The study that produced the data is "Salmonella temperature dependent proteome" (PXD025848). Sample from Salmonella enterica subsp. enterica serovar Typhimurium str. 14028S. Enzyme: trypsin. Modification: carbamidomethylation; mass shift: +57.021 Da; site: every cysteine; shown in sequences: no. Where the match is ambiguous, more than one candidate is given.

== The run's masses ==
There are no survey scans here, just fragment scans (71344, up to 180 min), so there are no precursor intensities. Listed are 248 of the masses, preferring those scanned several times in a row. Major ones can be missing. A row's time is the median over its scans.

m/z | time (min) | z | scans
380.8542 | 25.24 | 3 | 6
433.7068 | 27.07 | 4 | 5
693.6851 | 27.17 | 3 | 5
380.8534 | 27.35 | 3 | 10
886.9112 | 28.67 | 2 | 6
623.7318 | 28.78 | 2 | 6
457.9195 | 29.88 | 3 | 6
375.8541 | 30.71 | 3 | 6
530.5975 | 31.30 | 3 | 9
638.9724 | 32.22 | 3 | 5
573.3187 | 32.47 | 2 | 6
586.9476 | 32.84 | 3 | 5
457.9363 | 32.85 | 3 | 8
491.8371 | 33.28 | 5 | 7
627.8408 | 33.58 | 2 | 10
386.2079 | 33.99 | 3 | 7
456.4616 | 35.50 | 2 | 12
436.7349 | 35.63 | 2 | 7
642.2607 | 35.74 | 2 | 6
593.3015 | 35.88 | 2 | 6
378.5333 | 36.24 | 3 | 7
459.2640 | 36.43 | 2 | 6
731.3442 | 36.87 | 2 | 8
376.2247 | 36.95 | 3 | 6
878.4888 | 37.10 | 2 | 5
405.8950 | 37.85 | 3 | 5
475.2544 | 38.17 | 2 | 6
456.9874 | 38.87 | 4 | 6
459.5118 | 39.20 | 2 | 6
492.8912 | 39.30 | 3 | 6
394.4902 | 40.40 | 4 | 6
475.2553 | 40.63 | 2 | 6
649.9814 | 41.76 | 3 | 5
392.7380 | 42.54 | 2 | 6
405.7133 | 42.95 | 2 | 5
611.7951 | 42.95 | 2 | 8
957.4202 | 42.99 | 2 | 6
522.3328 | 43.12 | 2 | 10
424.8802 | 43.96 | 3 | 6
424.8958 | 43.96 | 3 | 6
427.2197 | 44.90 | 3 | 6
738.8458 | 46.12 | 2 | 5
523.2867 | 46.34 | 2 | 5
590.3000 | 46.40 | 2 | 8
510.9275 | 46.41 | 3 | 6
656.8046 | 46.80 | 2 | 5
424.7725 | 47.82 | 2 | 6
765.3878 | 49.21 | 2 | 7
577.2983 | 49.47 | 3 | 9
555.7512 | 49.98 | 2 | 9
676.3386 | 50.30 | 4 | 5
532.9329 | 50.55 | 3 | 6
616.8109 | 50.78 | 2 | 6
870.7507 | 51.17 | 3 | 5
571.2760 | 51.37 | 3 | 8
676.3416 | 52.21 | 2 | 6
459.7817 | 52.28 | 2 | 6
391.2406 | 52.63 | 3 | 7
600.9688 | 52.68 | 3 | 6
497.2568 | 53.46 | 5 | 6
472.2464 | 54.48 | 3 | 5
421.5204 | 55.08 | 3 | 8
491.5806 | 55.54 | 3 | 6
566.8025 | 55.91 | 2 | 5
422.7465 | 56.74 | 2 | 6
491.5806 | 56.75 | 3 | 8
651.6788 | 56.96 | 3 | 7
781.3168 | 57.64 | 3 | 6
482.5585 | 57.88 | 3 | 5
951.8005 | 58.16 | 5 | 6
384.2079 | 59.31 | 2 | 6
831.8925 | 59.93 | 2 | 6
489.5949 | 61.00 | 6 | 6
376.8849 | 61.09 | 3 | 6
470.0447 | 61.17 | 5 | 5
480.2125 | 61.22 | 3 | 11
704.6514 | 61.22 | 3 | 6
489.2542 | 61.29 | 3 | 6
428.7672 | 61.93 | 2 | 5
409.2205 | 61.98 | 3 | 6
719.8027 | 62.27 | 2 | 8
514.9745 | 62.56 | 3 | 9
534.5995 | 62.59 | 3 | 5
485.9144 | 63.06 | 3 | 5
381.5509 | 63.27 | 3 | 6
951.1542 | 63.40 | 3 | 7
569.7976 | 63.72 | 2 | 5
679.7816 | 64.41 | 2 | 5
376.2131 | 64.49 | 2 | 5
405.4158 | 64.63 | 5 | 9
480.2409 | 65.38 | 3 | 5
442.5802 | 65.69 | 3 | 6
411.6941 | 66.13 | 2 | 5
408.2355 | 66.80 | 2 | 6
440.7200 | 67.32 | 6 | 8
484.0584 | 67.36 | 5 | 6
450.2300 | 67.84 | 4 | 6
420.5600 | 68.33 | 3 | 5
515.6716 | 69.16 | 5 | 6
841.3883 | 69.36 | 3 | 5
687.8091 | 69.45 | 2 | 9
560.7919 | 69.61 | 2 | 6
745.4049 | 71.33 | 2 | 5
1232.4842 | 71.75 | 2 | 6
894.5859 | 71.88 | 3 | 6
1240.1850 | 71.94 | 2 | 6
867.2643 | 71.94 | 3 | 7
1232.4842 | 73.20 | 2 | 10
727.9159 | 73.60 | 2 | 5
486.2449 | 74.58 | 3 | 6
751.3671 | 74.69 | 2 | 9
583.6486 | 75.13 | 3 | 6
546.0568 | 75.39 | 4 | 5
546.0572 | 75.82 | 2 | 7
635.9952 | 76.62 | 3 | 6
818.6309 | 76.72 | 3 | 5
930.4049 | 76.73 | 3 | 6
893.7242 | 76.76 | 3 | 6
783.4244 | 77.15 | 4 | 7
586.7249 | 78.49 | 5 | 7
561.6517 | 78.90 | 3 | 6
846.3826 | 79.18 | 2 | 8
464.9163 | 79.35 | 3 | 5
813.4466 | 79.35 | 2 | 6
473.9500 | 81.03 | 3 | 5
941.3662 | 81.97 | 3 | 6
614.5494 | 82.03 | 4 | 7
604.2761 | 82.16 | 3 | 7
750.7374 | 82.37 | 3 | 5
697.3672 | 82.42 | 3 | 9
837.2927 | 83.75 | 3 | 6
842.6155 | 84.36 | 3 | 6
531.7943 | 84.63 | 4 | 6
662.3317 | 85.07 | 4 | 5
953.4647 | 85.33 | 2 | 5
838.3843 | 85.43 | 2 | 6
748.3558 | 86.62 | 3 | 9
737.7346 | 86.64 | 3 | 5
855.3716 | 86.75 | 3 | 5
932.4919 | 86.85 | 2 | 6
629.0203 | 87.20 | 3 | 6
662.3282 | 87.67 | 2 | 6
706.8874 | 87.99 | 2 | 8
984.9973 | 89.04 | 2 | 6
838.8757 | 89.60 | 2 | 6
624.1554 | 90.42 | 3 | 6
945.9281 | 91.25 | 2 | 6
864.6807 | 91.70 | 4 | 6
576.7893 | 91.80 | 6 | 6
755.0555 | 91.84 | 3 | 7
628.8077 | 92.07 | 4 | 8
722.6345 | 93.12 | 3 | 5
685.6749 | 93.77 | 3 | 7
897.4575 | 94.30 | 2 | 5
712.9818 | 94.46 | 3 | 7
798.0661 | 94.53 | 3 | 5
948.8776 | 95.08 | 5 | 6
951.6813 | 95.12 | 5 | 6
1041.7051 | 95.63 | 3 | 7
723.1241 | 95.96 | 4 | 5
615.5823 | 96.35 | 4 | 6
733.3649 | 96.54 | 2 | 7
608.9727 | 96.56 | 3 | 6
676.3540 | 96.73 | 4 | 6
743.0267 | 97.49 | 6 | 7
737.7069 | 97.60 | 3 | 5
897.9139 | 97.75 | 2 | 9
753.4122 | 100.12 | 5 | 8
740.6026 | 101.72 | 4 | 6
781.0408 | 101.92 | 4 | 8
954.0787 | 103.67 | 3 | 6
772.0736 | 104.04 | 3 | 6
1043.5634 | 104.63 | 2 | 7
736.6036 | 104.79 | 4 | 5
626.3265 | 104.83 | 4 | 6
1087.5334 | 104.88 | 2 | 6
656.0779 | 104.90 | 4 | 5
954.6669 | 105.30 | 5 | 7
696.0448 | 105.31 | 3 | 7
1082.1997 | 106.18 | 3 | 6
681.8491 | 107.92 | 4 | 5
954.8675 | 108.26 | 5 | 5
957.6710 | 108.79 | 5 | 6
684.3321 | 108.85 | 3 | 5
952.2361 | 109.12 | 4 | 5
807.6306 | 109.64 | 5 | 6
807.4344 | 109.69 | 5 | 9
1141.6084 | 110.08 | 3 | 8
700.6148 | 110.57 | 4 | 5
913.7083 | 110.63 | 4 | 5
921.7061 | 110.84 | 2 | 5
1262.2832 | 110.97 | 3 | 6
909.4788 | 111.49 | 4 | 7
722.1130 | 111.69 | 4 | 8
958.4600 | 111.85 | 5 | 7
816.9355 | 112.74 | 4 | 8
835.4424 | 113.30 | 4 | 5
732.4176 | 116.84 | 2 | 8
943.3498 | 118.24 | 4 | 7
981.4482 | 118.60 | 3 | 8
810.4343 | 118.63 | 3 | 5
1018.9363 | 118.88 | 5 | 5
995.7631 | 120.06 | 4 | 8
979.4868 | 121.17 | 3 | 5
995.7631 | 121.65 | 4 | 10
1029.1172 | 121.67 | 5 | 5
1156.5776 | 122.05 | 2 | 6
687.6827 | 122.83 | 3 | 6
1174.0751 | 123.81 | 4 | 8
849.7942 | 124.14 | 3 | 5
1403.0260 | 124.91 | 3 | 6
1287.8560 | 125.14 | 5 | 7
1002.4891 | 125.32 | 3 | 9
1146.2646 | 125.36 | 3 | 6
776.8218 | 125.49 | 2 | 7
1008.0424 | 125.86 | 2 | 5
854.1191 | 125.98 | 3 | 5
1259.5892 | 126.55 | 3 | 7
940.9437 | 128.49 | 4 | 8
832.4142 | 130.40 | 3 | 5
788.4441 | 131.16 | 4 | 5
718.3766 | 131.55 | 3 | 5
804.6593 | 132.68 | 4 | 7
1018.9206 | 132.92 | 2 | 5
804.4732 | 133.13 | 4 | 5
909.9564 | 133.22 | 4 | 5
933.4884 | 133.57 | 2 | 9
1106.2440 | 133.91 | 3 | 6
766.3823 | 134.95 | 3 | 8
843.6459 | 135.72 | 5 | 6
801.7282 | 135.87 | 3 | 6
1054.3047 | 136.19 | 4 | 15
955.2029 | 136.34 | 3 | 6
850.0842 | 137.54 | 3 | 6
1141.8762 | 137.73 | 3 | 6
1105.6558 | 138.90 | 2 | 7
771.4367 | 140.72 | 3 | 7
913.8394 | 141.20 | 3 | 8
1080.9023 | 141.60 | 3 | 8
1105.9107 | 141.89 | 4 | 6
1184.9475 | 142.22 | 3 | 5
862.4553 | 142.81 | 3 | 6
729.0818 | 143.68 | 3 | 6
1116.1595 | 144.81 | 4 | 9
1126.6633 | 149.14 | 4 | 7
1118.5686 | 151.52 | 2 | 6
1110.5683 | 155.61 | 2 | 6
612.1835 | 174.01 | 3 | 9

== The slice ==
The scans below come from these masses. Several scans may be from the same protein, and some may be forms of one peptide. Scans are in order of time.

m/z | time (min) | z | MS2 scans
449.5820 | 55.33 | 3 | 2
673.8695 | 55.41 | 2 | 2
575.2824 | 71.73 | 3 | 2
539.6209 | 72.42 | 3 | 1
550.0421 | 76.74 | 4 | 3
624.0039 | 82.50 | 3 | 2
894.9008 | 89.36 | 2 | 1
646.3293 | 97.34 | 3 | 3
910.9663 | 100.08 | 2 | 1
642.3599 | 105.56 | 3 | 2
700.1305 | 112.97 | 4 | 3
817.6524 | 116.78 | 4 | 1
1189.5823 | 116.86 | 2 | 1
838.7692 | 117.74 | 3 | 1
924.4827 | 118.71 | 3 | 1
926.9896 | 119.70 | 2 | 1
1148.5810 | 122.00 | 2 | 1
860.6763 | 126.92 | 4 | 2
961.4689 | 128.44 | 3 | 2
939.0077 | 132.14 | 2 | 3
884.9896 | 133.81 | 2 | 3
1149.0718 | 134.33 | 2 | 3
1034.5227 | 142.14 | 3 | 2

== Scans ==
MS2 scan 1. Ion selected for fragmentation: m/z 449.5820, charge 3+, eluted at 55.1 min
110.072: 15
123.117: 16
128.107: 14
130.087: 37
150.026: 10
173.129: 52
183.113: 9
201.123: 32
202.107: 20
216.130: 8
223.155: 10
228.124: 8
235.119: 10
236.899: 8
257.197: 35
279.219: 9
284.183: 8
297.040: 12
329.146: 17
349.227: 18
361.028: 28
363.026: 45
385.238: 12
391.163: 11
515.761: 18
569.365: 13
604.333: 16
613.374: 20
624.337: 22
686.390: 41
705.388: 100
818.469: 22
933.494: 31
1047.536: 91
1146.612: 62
First choice: VTVNDITETARK
Estimated probability: 99%
Protein: 2',3'-cyclic-nucleotide 2'-phosphodiesterase/3'-nucleotidase (cpdB, P26265)
Peak annotations:
y1-NH3 130.087
a2 173.129
b2-H2O 183.113
b2 201.123
internal VND 329.146
y9-NH3^2 515.761
y5 604.333
y11^2 624.337
y6 705.388
y7 818.469
y8 933.494
y9 1047.536
y10 1146.612

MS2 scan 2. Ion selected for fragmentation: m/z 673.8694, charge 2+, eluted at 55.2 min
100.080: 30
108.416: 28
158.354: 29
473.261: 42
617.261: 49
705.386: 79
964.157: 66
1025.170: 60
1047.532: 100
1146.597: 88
Same neutral mass as scan 1, at another charge and at about the same time. Shared peaks include scan 1's y6, y9 and y10.
First choice: VTVNDITETARK
Estimated probability: 90%
Protein: 2',3'-cyclic-nucleotide 2'-phosphodiesterase/3'-nucleotidase (cpdB, P26265)
Peak annotations:
y6 705.386
y9 1047.532
y10 1146.597

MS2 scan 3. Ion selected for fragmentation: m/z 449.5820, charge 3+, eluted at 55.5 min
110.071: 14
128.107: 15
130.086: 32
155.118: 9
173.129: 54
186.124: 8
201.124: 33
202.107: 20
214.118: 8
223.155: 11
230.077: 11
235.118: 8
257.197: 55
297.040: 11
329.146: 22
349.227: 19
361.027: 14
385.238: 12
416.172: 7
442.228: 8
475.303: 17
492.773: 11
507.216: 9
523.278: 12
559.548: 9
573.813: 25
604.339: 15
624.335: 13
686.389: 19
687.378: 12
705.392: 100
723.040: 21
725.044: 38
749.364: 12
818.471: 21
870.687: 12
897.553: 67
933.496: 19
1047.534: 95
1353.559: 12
The same precursor as scan 1 and at about the same time. The peaks in common include scan 1's b2, y5, y6, y7, y8, y9 and y11^2.
First choice: VTVNDITETARK
Estimated probability: 99%
Protein: 2',3'-cyclic-nucleotide 2'-phosphodiesterase/3'-nucleotidase (cpdB, P26265)
Peak annotations:
y1-NH3 130.086
a2 173.129
internal VN-CO 186.124
b2 201.124
internal VN 214.118
internal ND 230.077
internal VND 329.146
internal VNDI 442.228
y4 475.303
y10^2 573.813
y5 604.339
y11^2 624.335
y6-H2O 687.378
y6 705.392
y7 818.471
y8 933.496
y9 1047.534

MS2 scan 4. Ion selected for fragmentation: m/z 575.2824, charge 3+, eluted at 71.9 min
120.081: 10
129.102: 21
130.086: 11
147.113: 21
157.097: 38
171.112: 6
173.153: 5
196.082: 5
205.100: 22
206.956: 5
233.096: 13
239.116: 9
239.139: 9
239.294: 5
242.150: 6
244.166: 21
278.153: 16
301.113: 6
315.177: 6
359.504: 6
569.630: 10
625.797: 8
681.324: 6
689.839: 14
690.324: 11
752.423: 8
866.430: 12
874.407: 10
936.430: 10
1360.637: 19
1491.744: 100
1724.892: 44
First choice: TMLQNCIDRNTVMK
Estimated probability: 90%
Protein: Recombination-promoting nuclease pSLT051 (PSLT051, P37415)
Peak annotations:
y1-H2O 129.102
y1-NH3 130.086
y1 147.113
a2 205.100
b2 233.096
internal LQ 242.150
y2 278.153
y10^2 625.797
y11-NH3^2 681.324
y11^2 689.839
y11-H2O 1360.637
y12 1491.744

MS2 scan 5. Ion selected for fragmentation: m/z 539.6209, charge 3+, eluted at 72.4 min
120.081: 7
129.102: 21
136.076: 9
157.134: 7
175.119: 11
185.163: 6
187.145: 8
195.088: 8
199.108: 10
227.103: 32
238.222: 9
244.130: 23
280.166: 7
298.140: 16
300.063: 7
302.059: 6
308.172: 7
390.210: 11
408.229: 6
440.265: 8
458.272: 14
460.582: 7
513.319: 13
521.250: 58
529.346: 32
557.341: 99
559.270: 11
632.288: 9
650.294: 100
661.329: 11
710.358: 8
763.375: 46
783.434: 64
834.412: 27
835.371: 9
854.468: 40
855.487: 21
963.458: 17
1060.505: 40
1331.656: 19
First choice: RISTVPEAIEMQSR
Estimated probability: 99%
Protein: 2-oxoglutarate dehydrogenase E1 component (kgd, A0A0F6AYN6)
Peak annotations:
y1 175.119
internal PE-CO 199.108
internal PE 227.103
internal PEA 298.140
y3 390.210
b4-H2O 440.265
b4 458.272
y4 521.250
a5 529.346
b5 557.341
y5-H2O 632.288
y5 650.294
y6 763.375
b7 783.434
y7 834.412
b8 854.468
y8 963.458
y9 1060.505

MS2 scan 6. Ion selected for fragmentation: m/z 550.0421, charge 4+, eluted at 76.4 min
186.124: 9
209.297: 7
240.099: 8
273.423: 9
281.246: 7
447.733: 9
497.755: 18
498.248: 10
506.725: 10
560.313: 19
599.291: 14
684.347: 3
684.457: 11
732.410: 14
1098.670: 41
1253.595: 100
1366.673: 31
First choice: IIREHEDTMAGIVATGVTQR
Estimated probability: 90%
Protein: Protein YciN (yciN, A0A0F6B207)
Peak annotations:
b8^2 497.755
y5 560.313
y7 732.410
b11 1253.595
b12 1366.673

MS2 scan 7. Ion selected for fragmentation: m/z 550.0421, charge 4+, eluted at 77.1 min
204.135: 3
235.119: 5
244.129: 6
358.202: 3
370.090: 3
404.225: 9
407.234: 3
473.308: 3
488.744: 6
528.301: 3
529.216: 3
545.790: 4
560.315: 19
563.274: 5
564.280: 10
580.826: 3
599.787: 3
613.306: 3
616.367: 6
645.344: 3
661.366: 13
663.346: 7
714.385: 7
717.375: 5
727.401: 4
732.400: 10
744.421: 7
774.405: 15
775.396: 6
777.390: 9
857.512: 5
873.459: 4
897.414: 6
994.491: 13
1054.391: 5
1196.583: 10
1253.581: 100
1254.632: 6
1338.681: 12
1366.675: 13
Same precursor as scan 6. Recurring here: that scan's b11, b12, y5 and y7.
First choice: IIREHEDTMAGIVATGVTQR
Estimated probability: 90%
Protein: Protein YciN (yciN, A0A0F6B207)
Peak annotations:
y3 404.225
y8-H2O^2 407.234
b8-H2O^2 488.744
y11-NH3^2 528.301
precursor-NH3^4 545.790
y5 560.315
b9^2 563.274
y6 661.366
y7-H2O 714.385
y7 732.400
b8 994.491
b10 1196.583
b11 1253.581
a12 1338.681
b12 1366.675
Another precursor seems to contribute: HPSEIVNVGDEINVK, 3+, precursor 550.62. Ions: b2 235.119, y4 473.308, b5 564.280, b6 663.346, y6 717.375, b7 777.390

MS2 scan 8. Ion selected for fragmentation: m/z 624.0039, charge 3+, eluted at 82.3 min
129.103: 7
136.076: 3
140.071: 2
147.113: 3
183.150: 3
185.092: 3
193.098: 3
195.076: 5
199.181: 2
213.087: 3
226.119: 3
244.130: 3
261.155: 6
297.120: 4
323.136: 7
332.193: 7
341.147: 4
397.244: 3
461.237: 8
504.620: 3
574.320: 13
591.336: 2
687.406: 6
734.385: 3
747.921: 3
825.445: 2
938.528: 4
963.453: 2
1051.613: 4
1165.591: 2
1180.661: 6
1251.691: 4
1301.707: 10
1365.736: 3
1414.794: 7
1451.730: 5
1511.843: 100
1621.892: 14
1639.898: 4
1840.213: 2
First choice: ETQPIDRETLLLEANK
Estimated probability: 99%
Protein: Protein YciN (yciN, A0A0F6B207)
Peak annotations:
y1-H2O 129.103
y1 147.113
b2-H2O 213.087
internal QP 226.119
y2-NH3 244.130
y2 261.155
y3 332.193
b3-H2O 341.147
y4 461.237
y13^3 504.620
y5 574.320
y6 687.406
b10-H2O 1165.591
y11 1301.707
y12 1414.794
y13 1511.843
y14-H2O 1621.892
y14 1639.898

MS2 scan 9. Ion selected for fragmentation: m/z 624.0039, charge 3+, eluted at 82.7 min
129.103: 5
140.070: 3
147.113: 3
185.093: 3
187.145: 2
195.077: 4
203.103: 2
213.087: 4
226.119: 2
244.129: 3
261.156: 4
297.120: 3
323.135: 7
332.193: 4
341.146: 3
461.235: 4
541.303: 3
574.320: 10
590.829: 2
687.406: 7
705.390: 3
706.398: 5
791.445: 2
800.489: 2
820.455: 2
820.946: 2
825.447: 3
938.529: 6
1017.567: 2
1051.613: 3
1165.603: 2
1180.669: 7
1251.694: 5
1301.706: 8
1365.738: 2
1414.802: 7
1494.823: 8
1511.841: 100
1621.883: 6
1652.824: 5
Same precursor as scan 8 and at about the same time. Shared peaks include that scan's y2, y3, y4, y5, y6, y11, y12 and y13.
First choice: ETQPIDRETLLLEANK
Estimated probability: 99%
Protein: Protein YciN (yciN, A0A0F6B207)
Peak annotations:
y1-H2O 129.103
y1 147.113
a2 203.103
b2-H2O 213.087
internal QP 226.119
y2-NH3 244.129
y2 261.156
y3 332.193
b3-H2O 341.146
y4 461.235
y5 574.320
y6 687.406
b12^2 705.390
y7 800.489
y14^2 820.455
y11 1301.706
y12 1414.802
y13-NH3 1494.823
y13 1511.841
y14-H2O 1621.883

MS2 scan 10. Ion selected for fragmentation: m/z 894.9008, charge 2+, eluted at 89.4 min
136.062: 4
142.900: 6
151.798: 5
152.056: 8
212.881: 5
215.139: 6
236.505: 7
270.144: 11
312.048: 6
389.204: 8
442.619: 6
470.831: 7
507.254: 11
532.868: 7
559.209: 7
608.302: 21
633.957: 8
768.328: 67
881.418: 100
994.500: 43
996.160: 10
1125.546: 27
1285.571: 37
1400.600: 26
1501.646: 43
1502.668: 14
First choice: SSITDCMIICTGTSSR
Estimated probability: 99%
Protein: Ribosomal silencing factor RsfS (ybeB, A0A0F6AYE0)
Peak annotations:
internal IT 215.139
b3-H2O 270.144
b4 389.204
y5 507.254
y6 608.302
y7 768.328
y8 881.418
y9 994.500
y10 1125.546
y11 1285.571
y12 1400.600
y13 1501.646

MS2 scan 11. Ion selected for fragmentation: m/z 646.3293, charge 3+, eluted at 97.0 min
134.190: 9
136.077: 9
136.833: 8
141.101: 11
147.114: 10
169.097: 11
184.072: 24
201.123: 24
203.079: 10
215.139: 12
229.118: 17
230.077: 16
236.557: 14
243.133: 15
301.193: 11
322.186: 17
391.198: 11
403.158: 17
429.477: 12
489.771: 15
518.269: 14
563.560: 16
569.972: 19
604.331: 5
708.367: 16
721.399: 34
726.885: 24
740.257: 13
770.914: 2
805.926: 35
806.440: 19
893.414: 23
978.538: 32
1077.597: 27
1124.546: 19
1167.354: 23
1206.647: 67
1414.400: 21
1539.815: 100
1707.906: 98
First choice: NDPASFVEVEKGQLTFR
Estimated probability: 99%
Protein: 2',3'-cyclic-nucleotide 2'-phosphodiesterase/3'-nucleotidase (cpdB, P26265)
Peak annotations:
internal PA-CO 141.101
internal PA 169.097
internal VE-CO 201.123
internal LT 215.139
internal VE 229.118
b2 230.077
y2 322.186
y8^2 489.771
y15^3 569.972
y6 721.399
y14^2 805.926
y8 978.538
y9 1077.597
y10 1206.647
y13 1539.815
y15 1707.906

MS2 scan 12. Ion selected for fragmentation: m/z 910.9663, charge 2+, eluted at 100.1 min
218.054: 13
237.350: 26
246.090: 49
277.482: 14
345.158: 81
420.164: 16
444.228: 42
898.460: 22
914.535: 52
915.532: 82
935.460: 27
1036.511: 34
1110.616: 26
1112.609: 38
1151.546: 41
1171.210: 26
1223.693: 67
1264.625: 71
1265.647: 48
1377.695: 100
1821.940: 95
First choice: MNVVILDTGCANLSSVK
Estimated probability: 90%
Protein: Imidazole glycerol phosphate synthase subunit HisH (hisH, P0A1R4)
Peak annotations:
b2 246.090
b3 345.158
b4 444.228
y9 935.460
y10 1036.511
y11 1151.546
y12 1264.625
y13 1377.695

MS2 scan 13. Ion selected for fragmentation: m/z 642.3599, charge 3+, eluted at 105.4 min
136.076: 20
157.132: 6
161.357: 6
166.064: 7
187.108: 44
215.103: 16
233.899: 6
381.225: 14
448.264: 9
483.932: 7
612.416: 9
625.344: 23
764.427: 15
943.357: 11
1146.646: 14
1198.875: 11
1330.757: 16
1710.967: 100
First choice: DVAIVRIEQLYPFPHK
Estimated probability: 60%
Protein: 2-oxoglutarate dehydrogenase E1 component (kgd, A0A0F6AYN6), if the peptide is right
Peak annotations:
imm(Y) 136.076
a2 187.108
b2 215.103
y3 381.225
y5 625.344
b13-NH3^2 764.427
y14 1710.967

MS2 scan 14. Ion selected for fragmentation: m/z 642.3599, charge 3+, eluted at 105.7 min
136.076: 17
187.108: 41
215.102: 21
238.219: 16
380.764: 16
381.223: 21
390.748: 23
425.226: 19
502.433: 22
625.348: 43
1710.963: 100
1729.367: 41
First choice: DVAIVRIEQLYPFPHK
Estimated probability: 60%
Protein: 2-oxoglutarate dehydrogenase E1 component (kgd, A0A0F6AYN6), if the peptide is right
Peak annotations:
imm(Y) 136.076
a2 187.108
b2 215.102
y3 381.223
y5 625.348
y14 1710.963

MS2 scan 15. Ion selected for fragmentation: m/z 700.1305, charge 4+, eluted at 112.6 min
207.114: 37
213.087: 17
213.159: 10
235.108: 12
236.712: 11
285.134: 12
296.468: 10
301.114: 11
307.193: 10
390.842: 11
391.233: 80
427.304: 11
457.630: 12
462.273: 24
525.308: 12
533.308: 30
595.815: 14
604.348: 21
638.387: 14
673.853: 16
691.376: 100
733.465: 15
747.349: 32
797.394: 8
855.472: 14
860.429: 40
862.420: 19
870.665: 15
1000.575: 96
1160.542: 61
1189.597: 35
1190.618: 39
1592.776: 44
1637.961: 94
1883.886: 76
First choice: AYVEHFIQGDPDLAKLPVLSAAAPFK
Estimated probability: 90%
Protein: 2',3'-cyclic-nucleotide 2'-phosphodiesterase/3'-nucleotidase (cpdB, P26265)
Peak annotations:
a2 207.114
internal DP 213.087
internal VL 213.159
b2 235.108
internal HF 285.134
internal QGD 301.114
y3 391.233
y4 462.273
y5 533.308
y6 604.348
internal PDLAKL 638.387
y7 691.376
b6 747.349
b7 860.429
y10 1000.575
b10 1160.542
y16 1637.961

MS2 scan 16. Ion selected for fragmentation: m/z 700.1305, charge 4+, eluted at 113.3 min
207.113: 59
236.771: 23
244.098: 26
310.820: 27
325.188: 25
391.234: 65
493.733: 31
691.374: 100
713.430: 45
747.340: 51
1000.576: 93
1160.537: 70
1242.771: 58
The same precursor as scan 15. Recurring here: that scan's b6, b10, y3, y7 and y10.
First choice: AYVEHFIQGDPDLAKLPVLSAAAPFK
Estimated probability: 60%
Protein: 2',3'-cyclic-nucleotide 2'-phosphodiesterase/3'-nucleotidase (cpdB, P26265), if the peptide is right
Peak annotations:
a2 207.113
y3 391.234
y7 691.374
y14^2 713.430
b6 747.340
y10 1000.576
b10 1160.537

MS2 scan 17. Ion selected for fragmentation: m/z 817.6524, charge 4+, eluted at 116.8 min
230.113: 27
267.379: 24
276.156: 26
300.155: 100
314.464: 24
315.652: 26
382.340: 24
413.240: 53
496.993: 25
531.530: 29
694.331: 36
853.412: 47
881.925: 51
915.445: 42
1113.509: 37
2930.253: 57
First choice: LGELLDALKQTYCGPIGAEYMHITSTEEK
Estimated probability: 60%
Protein: 2-oxoglutarate dehydrogenase E1 component (kgd, A0A0F6AYN6), if the peptide is right
Peak annotations:
internal QT 230.113
y2 276.156
b3 300.155
b4 413.240
y6 694.331
y15^2 853.412
y16^2 881.925

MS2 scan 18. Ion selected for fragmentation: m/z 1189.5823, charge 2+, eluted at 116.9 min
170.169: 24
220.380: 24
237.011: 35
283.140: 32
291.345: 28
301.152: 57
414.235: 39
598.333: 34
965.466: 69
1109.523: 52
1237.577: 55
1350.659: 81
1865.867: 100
First choice: NSVLVDN(deam)GDLIQGSPLGDYMAAK
Estimated probability: 90%
Protein: 2',3'-cyclic-nucleotide 2'-phosphodiesterase/3'-nucleotidase (cpdB, P26265)
Peak annotations:
b3-H2O 283.140
b3 301.152
b4 414.235
y9 965.466
y11 1109.523
y12 1237.577
y13 1350.659
y18 1865.867

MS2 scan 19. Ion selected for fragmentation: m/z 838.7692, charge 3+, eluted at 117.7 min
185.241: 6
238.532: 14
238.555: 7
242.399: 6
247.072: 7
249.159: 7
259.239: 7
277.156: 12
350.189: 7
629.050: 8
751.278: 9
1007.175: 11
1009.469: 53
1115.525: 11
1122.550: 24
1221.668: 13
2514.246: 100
First choice: LYSSAFPLVDVTVIPDDEIAGHR
Estimated probability: 60%
Protein: Recombination-promoting nuclease pSLT051 (PSLT051, P37415), if the peptide is right
Peak annotations:
a2 249.159
b2 277.156
y9 1009.469
y10 1122.550

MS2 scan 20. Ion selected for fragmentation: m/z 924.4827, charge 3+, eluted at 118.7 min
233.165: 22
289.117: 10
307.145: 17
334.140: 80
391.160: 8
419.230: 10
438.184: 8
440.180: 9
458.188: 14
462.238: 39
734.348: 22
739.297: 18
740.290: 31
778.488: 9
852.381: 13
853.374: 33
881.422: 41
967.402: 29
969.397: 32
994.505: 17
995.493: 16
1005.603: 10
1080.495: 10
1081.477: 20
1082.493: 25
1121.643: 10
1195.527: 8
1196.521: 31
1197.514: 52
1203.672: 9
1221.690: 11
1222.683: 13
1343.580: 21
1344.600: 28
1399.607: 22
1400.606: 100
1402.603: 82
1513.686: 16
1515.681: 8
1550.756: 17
First choice: STLLHLLGGLDTPTSGDVIFSGQPMSK
Estimated probability: 90%
Protein: Lipoprotein-releasing system ATP-binding protein LolD (lolD, P61482)
Peak annotations:
y4 462.238
y7 734.348
b7 778.488
y8 881.422
y9 994.505
b10 1005.603
b12-H2O 1203.672
b12 1221.690
b12+i 1222.683
y15 1550.756

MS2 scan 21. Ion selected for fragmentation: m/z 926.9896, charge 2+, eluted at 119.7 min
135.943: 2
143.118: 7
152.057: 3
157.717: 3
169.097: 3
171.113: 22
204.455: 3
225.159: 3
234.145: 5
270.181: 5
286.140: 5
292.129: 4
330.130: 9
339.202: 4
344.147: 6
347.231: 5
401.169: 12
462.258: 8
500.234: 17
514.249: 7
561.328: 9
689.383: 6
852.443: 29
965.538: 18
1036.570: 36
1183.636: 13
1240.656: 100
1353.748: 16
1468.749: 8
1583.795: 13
First choice: VAVDDIGFAIYQVDLSK
Estimated probability: 99%
Protein: 2',3'-cyclic-nucleotide 2'-phosphodiesterase/3'-nucleotidase (cpdB, P26265)
Peak annotations:
a2 143.118
b2 171.113
y2 234.145
b3 270.181
internal AVD 286.140
internal YQ 292.129
internal VDD 330.130
internal DDI 344.147
y3 347.231
internal AVDD 401.169
y4 462.258
b5 500.234
y5 561.328
y6 689.383
y7 852.443
y8 965.538
y9 1036.570
y10 1183.636
y11 1240.656
y12 1353.748
y13 1468.749
y14 1583.795

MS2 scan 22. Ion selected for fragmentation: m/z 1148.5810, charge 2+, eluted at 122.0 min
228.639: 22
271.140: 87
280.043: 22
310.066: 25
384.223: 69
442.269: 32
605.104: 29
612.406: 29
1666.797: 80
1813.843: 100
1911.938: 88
First choice: NGVLVFSGDYFLDEQGLPTPK
Estimated probability: 90%
Protein: Protein YciN (yciN, A0A0F6B207)
Peak annotations:
b3 271.140
b4 384.223
y4 442.269
y15 1666.797
y16 1813.843

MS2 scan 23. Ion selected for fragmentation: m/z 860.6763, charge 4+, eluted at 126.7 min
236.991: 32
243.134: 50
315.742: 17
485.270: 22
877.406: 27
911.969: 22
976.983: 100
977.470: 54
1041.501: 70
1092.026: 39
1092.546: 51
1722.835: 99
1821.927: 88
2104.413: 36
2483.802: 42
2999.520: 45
First choice: LEADKVATLEDATEMVNLYRDALDAGECVVK isolated at M+1
Estimated probability: 60%
Protein: 2-oxoglutarate dehydrogenase E1 component (kgd, A0A0F6AYN6), if the peptide is right
Peak annotations:
b2 243.134
y8 877.406
y17^2 976.983
y18^2 1041.501
y19^2 1092.026
y15 1722.835
y16 1821.927

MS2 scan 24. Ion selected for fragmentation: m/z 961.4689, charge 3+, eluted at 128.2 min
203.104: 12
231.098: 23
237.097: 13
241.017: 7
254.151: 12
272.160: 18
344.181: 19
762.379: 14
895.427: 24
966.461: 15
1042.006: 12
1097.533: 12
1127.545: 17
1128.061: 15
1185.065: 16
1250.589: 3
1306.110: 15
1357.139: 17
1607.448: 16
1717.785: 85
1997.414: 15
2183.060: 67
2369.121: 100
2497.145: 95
First choice: VATLEDATEMVNLYRDALDAGECVVK
Estimated probability: 60%
Protein: 2-oxoglutarate dehydrogenase E1 component (kgd, A0A0F6AYN6), if the peptide is right
Peak annotations:
internal TE-CO 203.104
internal TE 231.098
b3-H2O 254.151
b3 272.160
internal TLE 344.181
y7 762.379
y20^2 1127.545
y21^2 1185.065
y23^2 1306.110
y19 2183.060
y21 2369.121

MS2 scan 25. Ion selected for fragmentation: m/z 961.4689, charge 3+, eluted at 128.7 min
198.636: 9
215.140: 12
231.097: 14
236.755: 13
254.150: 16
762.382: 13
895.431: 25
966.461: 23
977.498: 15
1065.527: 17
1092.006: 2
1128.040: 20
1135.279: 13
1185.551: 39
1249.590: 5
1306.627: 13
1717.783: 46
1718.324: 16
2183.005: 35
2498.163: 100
First choice: VATLEDATEMVNLYRDALDAGECVVK
Estimated probability: 60%
Protein: 2-oxoglutarate dehydrogenase E1 component (kgd, A0A0F6AYN6), if the peptide is right
Peak annotations:
b3-H2O 254.150
y7 762.382
y19^2 1092.006
y22^2 1249.590
y19 2183.005
y22 2498.163

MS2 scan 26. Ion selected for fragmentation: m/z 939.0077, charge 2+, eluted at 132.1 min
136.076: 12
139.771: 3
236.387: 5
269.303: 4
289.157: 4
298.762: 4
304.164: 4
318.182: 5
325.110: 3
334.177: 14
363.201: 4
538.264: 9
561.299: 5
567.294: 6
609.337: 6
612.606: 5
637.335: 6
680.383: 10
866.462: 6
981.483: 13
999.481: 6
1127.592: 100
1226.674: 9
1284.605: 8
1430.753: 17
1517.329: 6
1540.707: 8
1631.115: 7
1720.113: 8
First choice: IGYIGFVPPQIMIWDK
Estimated probability: 90%
Protein: 2',3'-cyclic-nucleotide 2'-phosphodiesterase/3'-nucleotidase (cpdB, P26265)
Peak annotations:
imm(Y) 136.076
internal GFV 304.164
internal IGF 318.182
b3 334.177
y4 561.299
internal PPQIM 567.294
internal PPQIMI 680.383
y9 1127.592
y10 1226.674
y12 1430.753

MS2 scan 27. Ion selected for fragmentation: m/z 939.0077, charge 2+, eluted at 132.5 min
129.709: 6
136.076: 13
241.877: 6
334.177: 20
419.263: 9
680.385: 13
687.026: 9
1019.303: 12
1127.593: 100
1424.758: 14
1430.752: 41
The same precursor as scan 26 and at about the same time. Shared peaks include that scan's b3, y9 and y12.
First choice: IGYIGFVPPQIMIWDK
Estimated probability: 60%
Protein: 2',3'-cyclic-nucleotide 2'-phosphodiesterase/3'-nucleotidase (cpdB, P26265), if the peptide is right
Peak annotations:
imm(Y) 136.076
b3 334.177
internal PPQIMI 680.385
y9 1127.593
y12 1430.752

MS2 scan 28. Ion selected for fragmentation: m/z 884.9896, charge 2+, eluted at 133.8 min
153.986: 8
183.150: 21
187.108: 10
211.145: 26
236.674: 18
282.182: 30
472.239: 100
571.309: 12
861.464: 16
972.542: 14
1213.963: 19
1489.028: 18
First choice: SVVSASQVDVLLVPLAGD
Estimated probability: 60%
Protein: Universal stress protein C (uspC, Q9RM66), if the peptide is right
Peak annotations:
internal PL-CO 183.150
b2 187.108
internal PL 211.145
internal PLA 282.182
y5 472.239
y6 571.309

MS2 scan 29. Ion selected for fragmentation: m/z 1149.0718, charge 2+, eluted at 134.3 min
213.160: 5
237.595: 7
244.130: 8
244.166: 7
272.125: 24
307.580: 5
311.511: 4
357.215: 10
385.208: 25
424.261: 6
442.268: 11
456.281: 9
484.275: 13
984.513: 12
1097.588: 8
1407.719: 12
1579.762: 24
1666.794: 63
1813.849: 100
Compared with scan 22, the neutral mass is about 0.98 Da heavier. Recurring here: scan 22's y4, y15 and y16. Moved by the same mass: scan 22's b3 to 272.125, b4 to 385.208.
First choice: N(deam)GVLVFSGDYFLDEQGLPTPK
Estimated probability: 95%
Protein: Protein YciN (yciN, A0A0F6B207)
Peak annotations:
internal VL 213.160
a3 244.130
y2 244.166
b3 272.125
a4 357.215
b4 385.208
y4-H2O 424.261
y4 442.268
a5 456.281
b5 484.275
y9 984.513
y10 1097.588
y12 1407.719
y14 1579.762
y15 1666.794
y16 1813.849

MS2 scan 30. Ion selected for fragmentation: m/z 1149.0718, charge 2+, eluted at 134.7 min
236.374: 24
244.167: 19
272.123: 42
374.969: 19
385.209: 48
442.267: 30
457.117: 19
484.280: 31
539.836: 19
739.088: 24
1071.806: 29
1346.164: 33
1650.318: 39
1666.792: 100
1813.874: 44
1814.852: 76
Same precursor as scan 29 and at about the same time. Shared peaks include that scan's b3, b4, b5, y2, y4, y15 and y16.
First choice: N(deam)GVLVFSGDYFLDEQGLPTPK
Estimated probability: 85%
Protein: Protein YciN (yciN, A0A0F6B207)
Peak annotations:
y2 244.167
b3 272.123
b4 385.209
y4 442.267
b5 484.280
y15 1666.792
y16 1813.874

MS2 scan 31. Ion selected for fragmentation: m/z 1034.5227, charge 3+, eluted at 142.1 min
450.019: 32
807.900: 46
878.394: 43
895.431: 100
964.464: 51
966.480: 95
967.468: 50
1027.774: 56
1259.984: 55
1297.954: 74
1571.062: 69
First choice: STSQHRGLEITTPGM(ox)TLTPNSYFINYR isolated at M+1
Estimated probability: 25%
Protein: Dehydrogenase (C9E94_14460, A0A3Z4PJ32), if the peptide is right
Peak annotations:
y15^2 895.431
b18^2 964.464

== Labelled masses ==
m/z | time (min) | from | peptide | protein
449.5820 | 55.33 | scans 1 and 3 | VTVNDITETARK | cpdB
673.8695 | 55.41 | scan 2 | VTVNDITETARK | cpdB
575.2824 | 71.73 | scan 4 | TMLQNCIDRNTVMK | PSLT051
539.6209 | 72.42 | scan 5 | RISTVPEAIEMQSR | kgd
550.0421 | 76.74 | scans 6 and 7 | IIREHEDTMAGIVATGVTQR | yciN
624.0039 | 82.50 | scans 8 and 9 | ETQPIDRETLLLEANK | yciN
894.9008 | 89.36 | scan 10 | SSITDCMIICTGTSSR | ybeB
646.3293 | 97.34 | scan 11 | NDPASFVEVEKGQLTFR | cpdB
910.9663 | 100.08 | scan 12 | MNVVILDTGCANLSSVK | hisH
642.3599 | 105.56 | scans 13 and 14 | DVAIVRIEQLYPFPHK (uncertain) | kgd, if the peptide is right
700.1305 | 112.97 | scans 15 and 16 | AYVEHFIQGDPDLAKLPVLSAAAPFK | cpdB
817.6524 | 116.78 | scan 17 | LGELLDALKQTYCGPIGAEYMHITSTEEK (uncertain) | kgd, if the peptide is right
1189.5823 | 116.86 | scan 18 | NSVLVDN(deam)GDLIQGSPLGDYMAAK | cpdB
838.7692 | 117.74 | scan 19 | LYSSAFPLVDVTVIPDDEIAGHR (uncertain) | PSLT051, if the peptide is right
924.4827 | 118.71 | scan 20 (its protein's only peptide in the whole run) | STLLHLLGGLDTPTSGDVIFSGQPMSK | lolD (rests on one peptide)
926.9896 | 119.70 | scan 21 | VAVDDIGFAIYQVDLSK | cpdB
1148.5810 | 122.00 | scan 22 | NGVLVFSGDYFLDEQGLPTPK | yciN
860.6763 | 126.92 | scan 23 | LEADKVATLEDATEMVNLYRDALDAGECVVK isolated at M+1 (uncertain) | kgd, if the peptide is right
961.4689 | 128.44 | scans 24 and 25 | VATLEDATEMVNLYRDALDAGECVVK (uncertain) | kgd, if the peptide is right
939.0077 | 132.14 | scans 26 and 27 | IGYIGFVPPQIMIWDK | cpdB
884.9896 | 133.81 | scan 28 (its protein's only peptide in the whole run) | SVVSASQVDVLLVPLAGD (uncertain) | uspC, if the peptide is right (rests on one peptide)
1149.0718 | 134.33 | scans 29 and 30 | N(deam)GVLVFSGDYFLDEQGLPTPK | yciN
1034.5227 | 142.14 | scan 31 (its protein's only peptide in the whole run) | STSQHRGLEITTPGM(ox)TLTPNSYFINYR isolated at M+1 (only a guess) | Dehydrogenase (A0A3Z4PJ32), if the peptide is right (rests on one peptide)

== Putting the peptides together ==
- Scans 1, 2, 3, 11, 15, 18, 21 and 26: 6 peptides of 2',3'-cyclic-nucleotide 2'-phosphodiesterase/3'-nucleotidase (cpdB, P26265). These scans cover residues 68-90, 174-189, 196-207, 385-410, 416-432 and 631-647 of its 647 residues. Scans 16 and 27 may belong here too.
- Scans 6, 7, 8, 9, 22, 29 and 30: 3 peptides of Protein YciN (yciN, A0A0F6B207). These scans cover residues 4-60 of its 83 residues.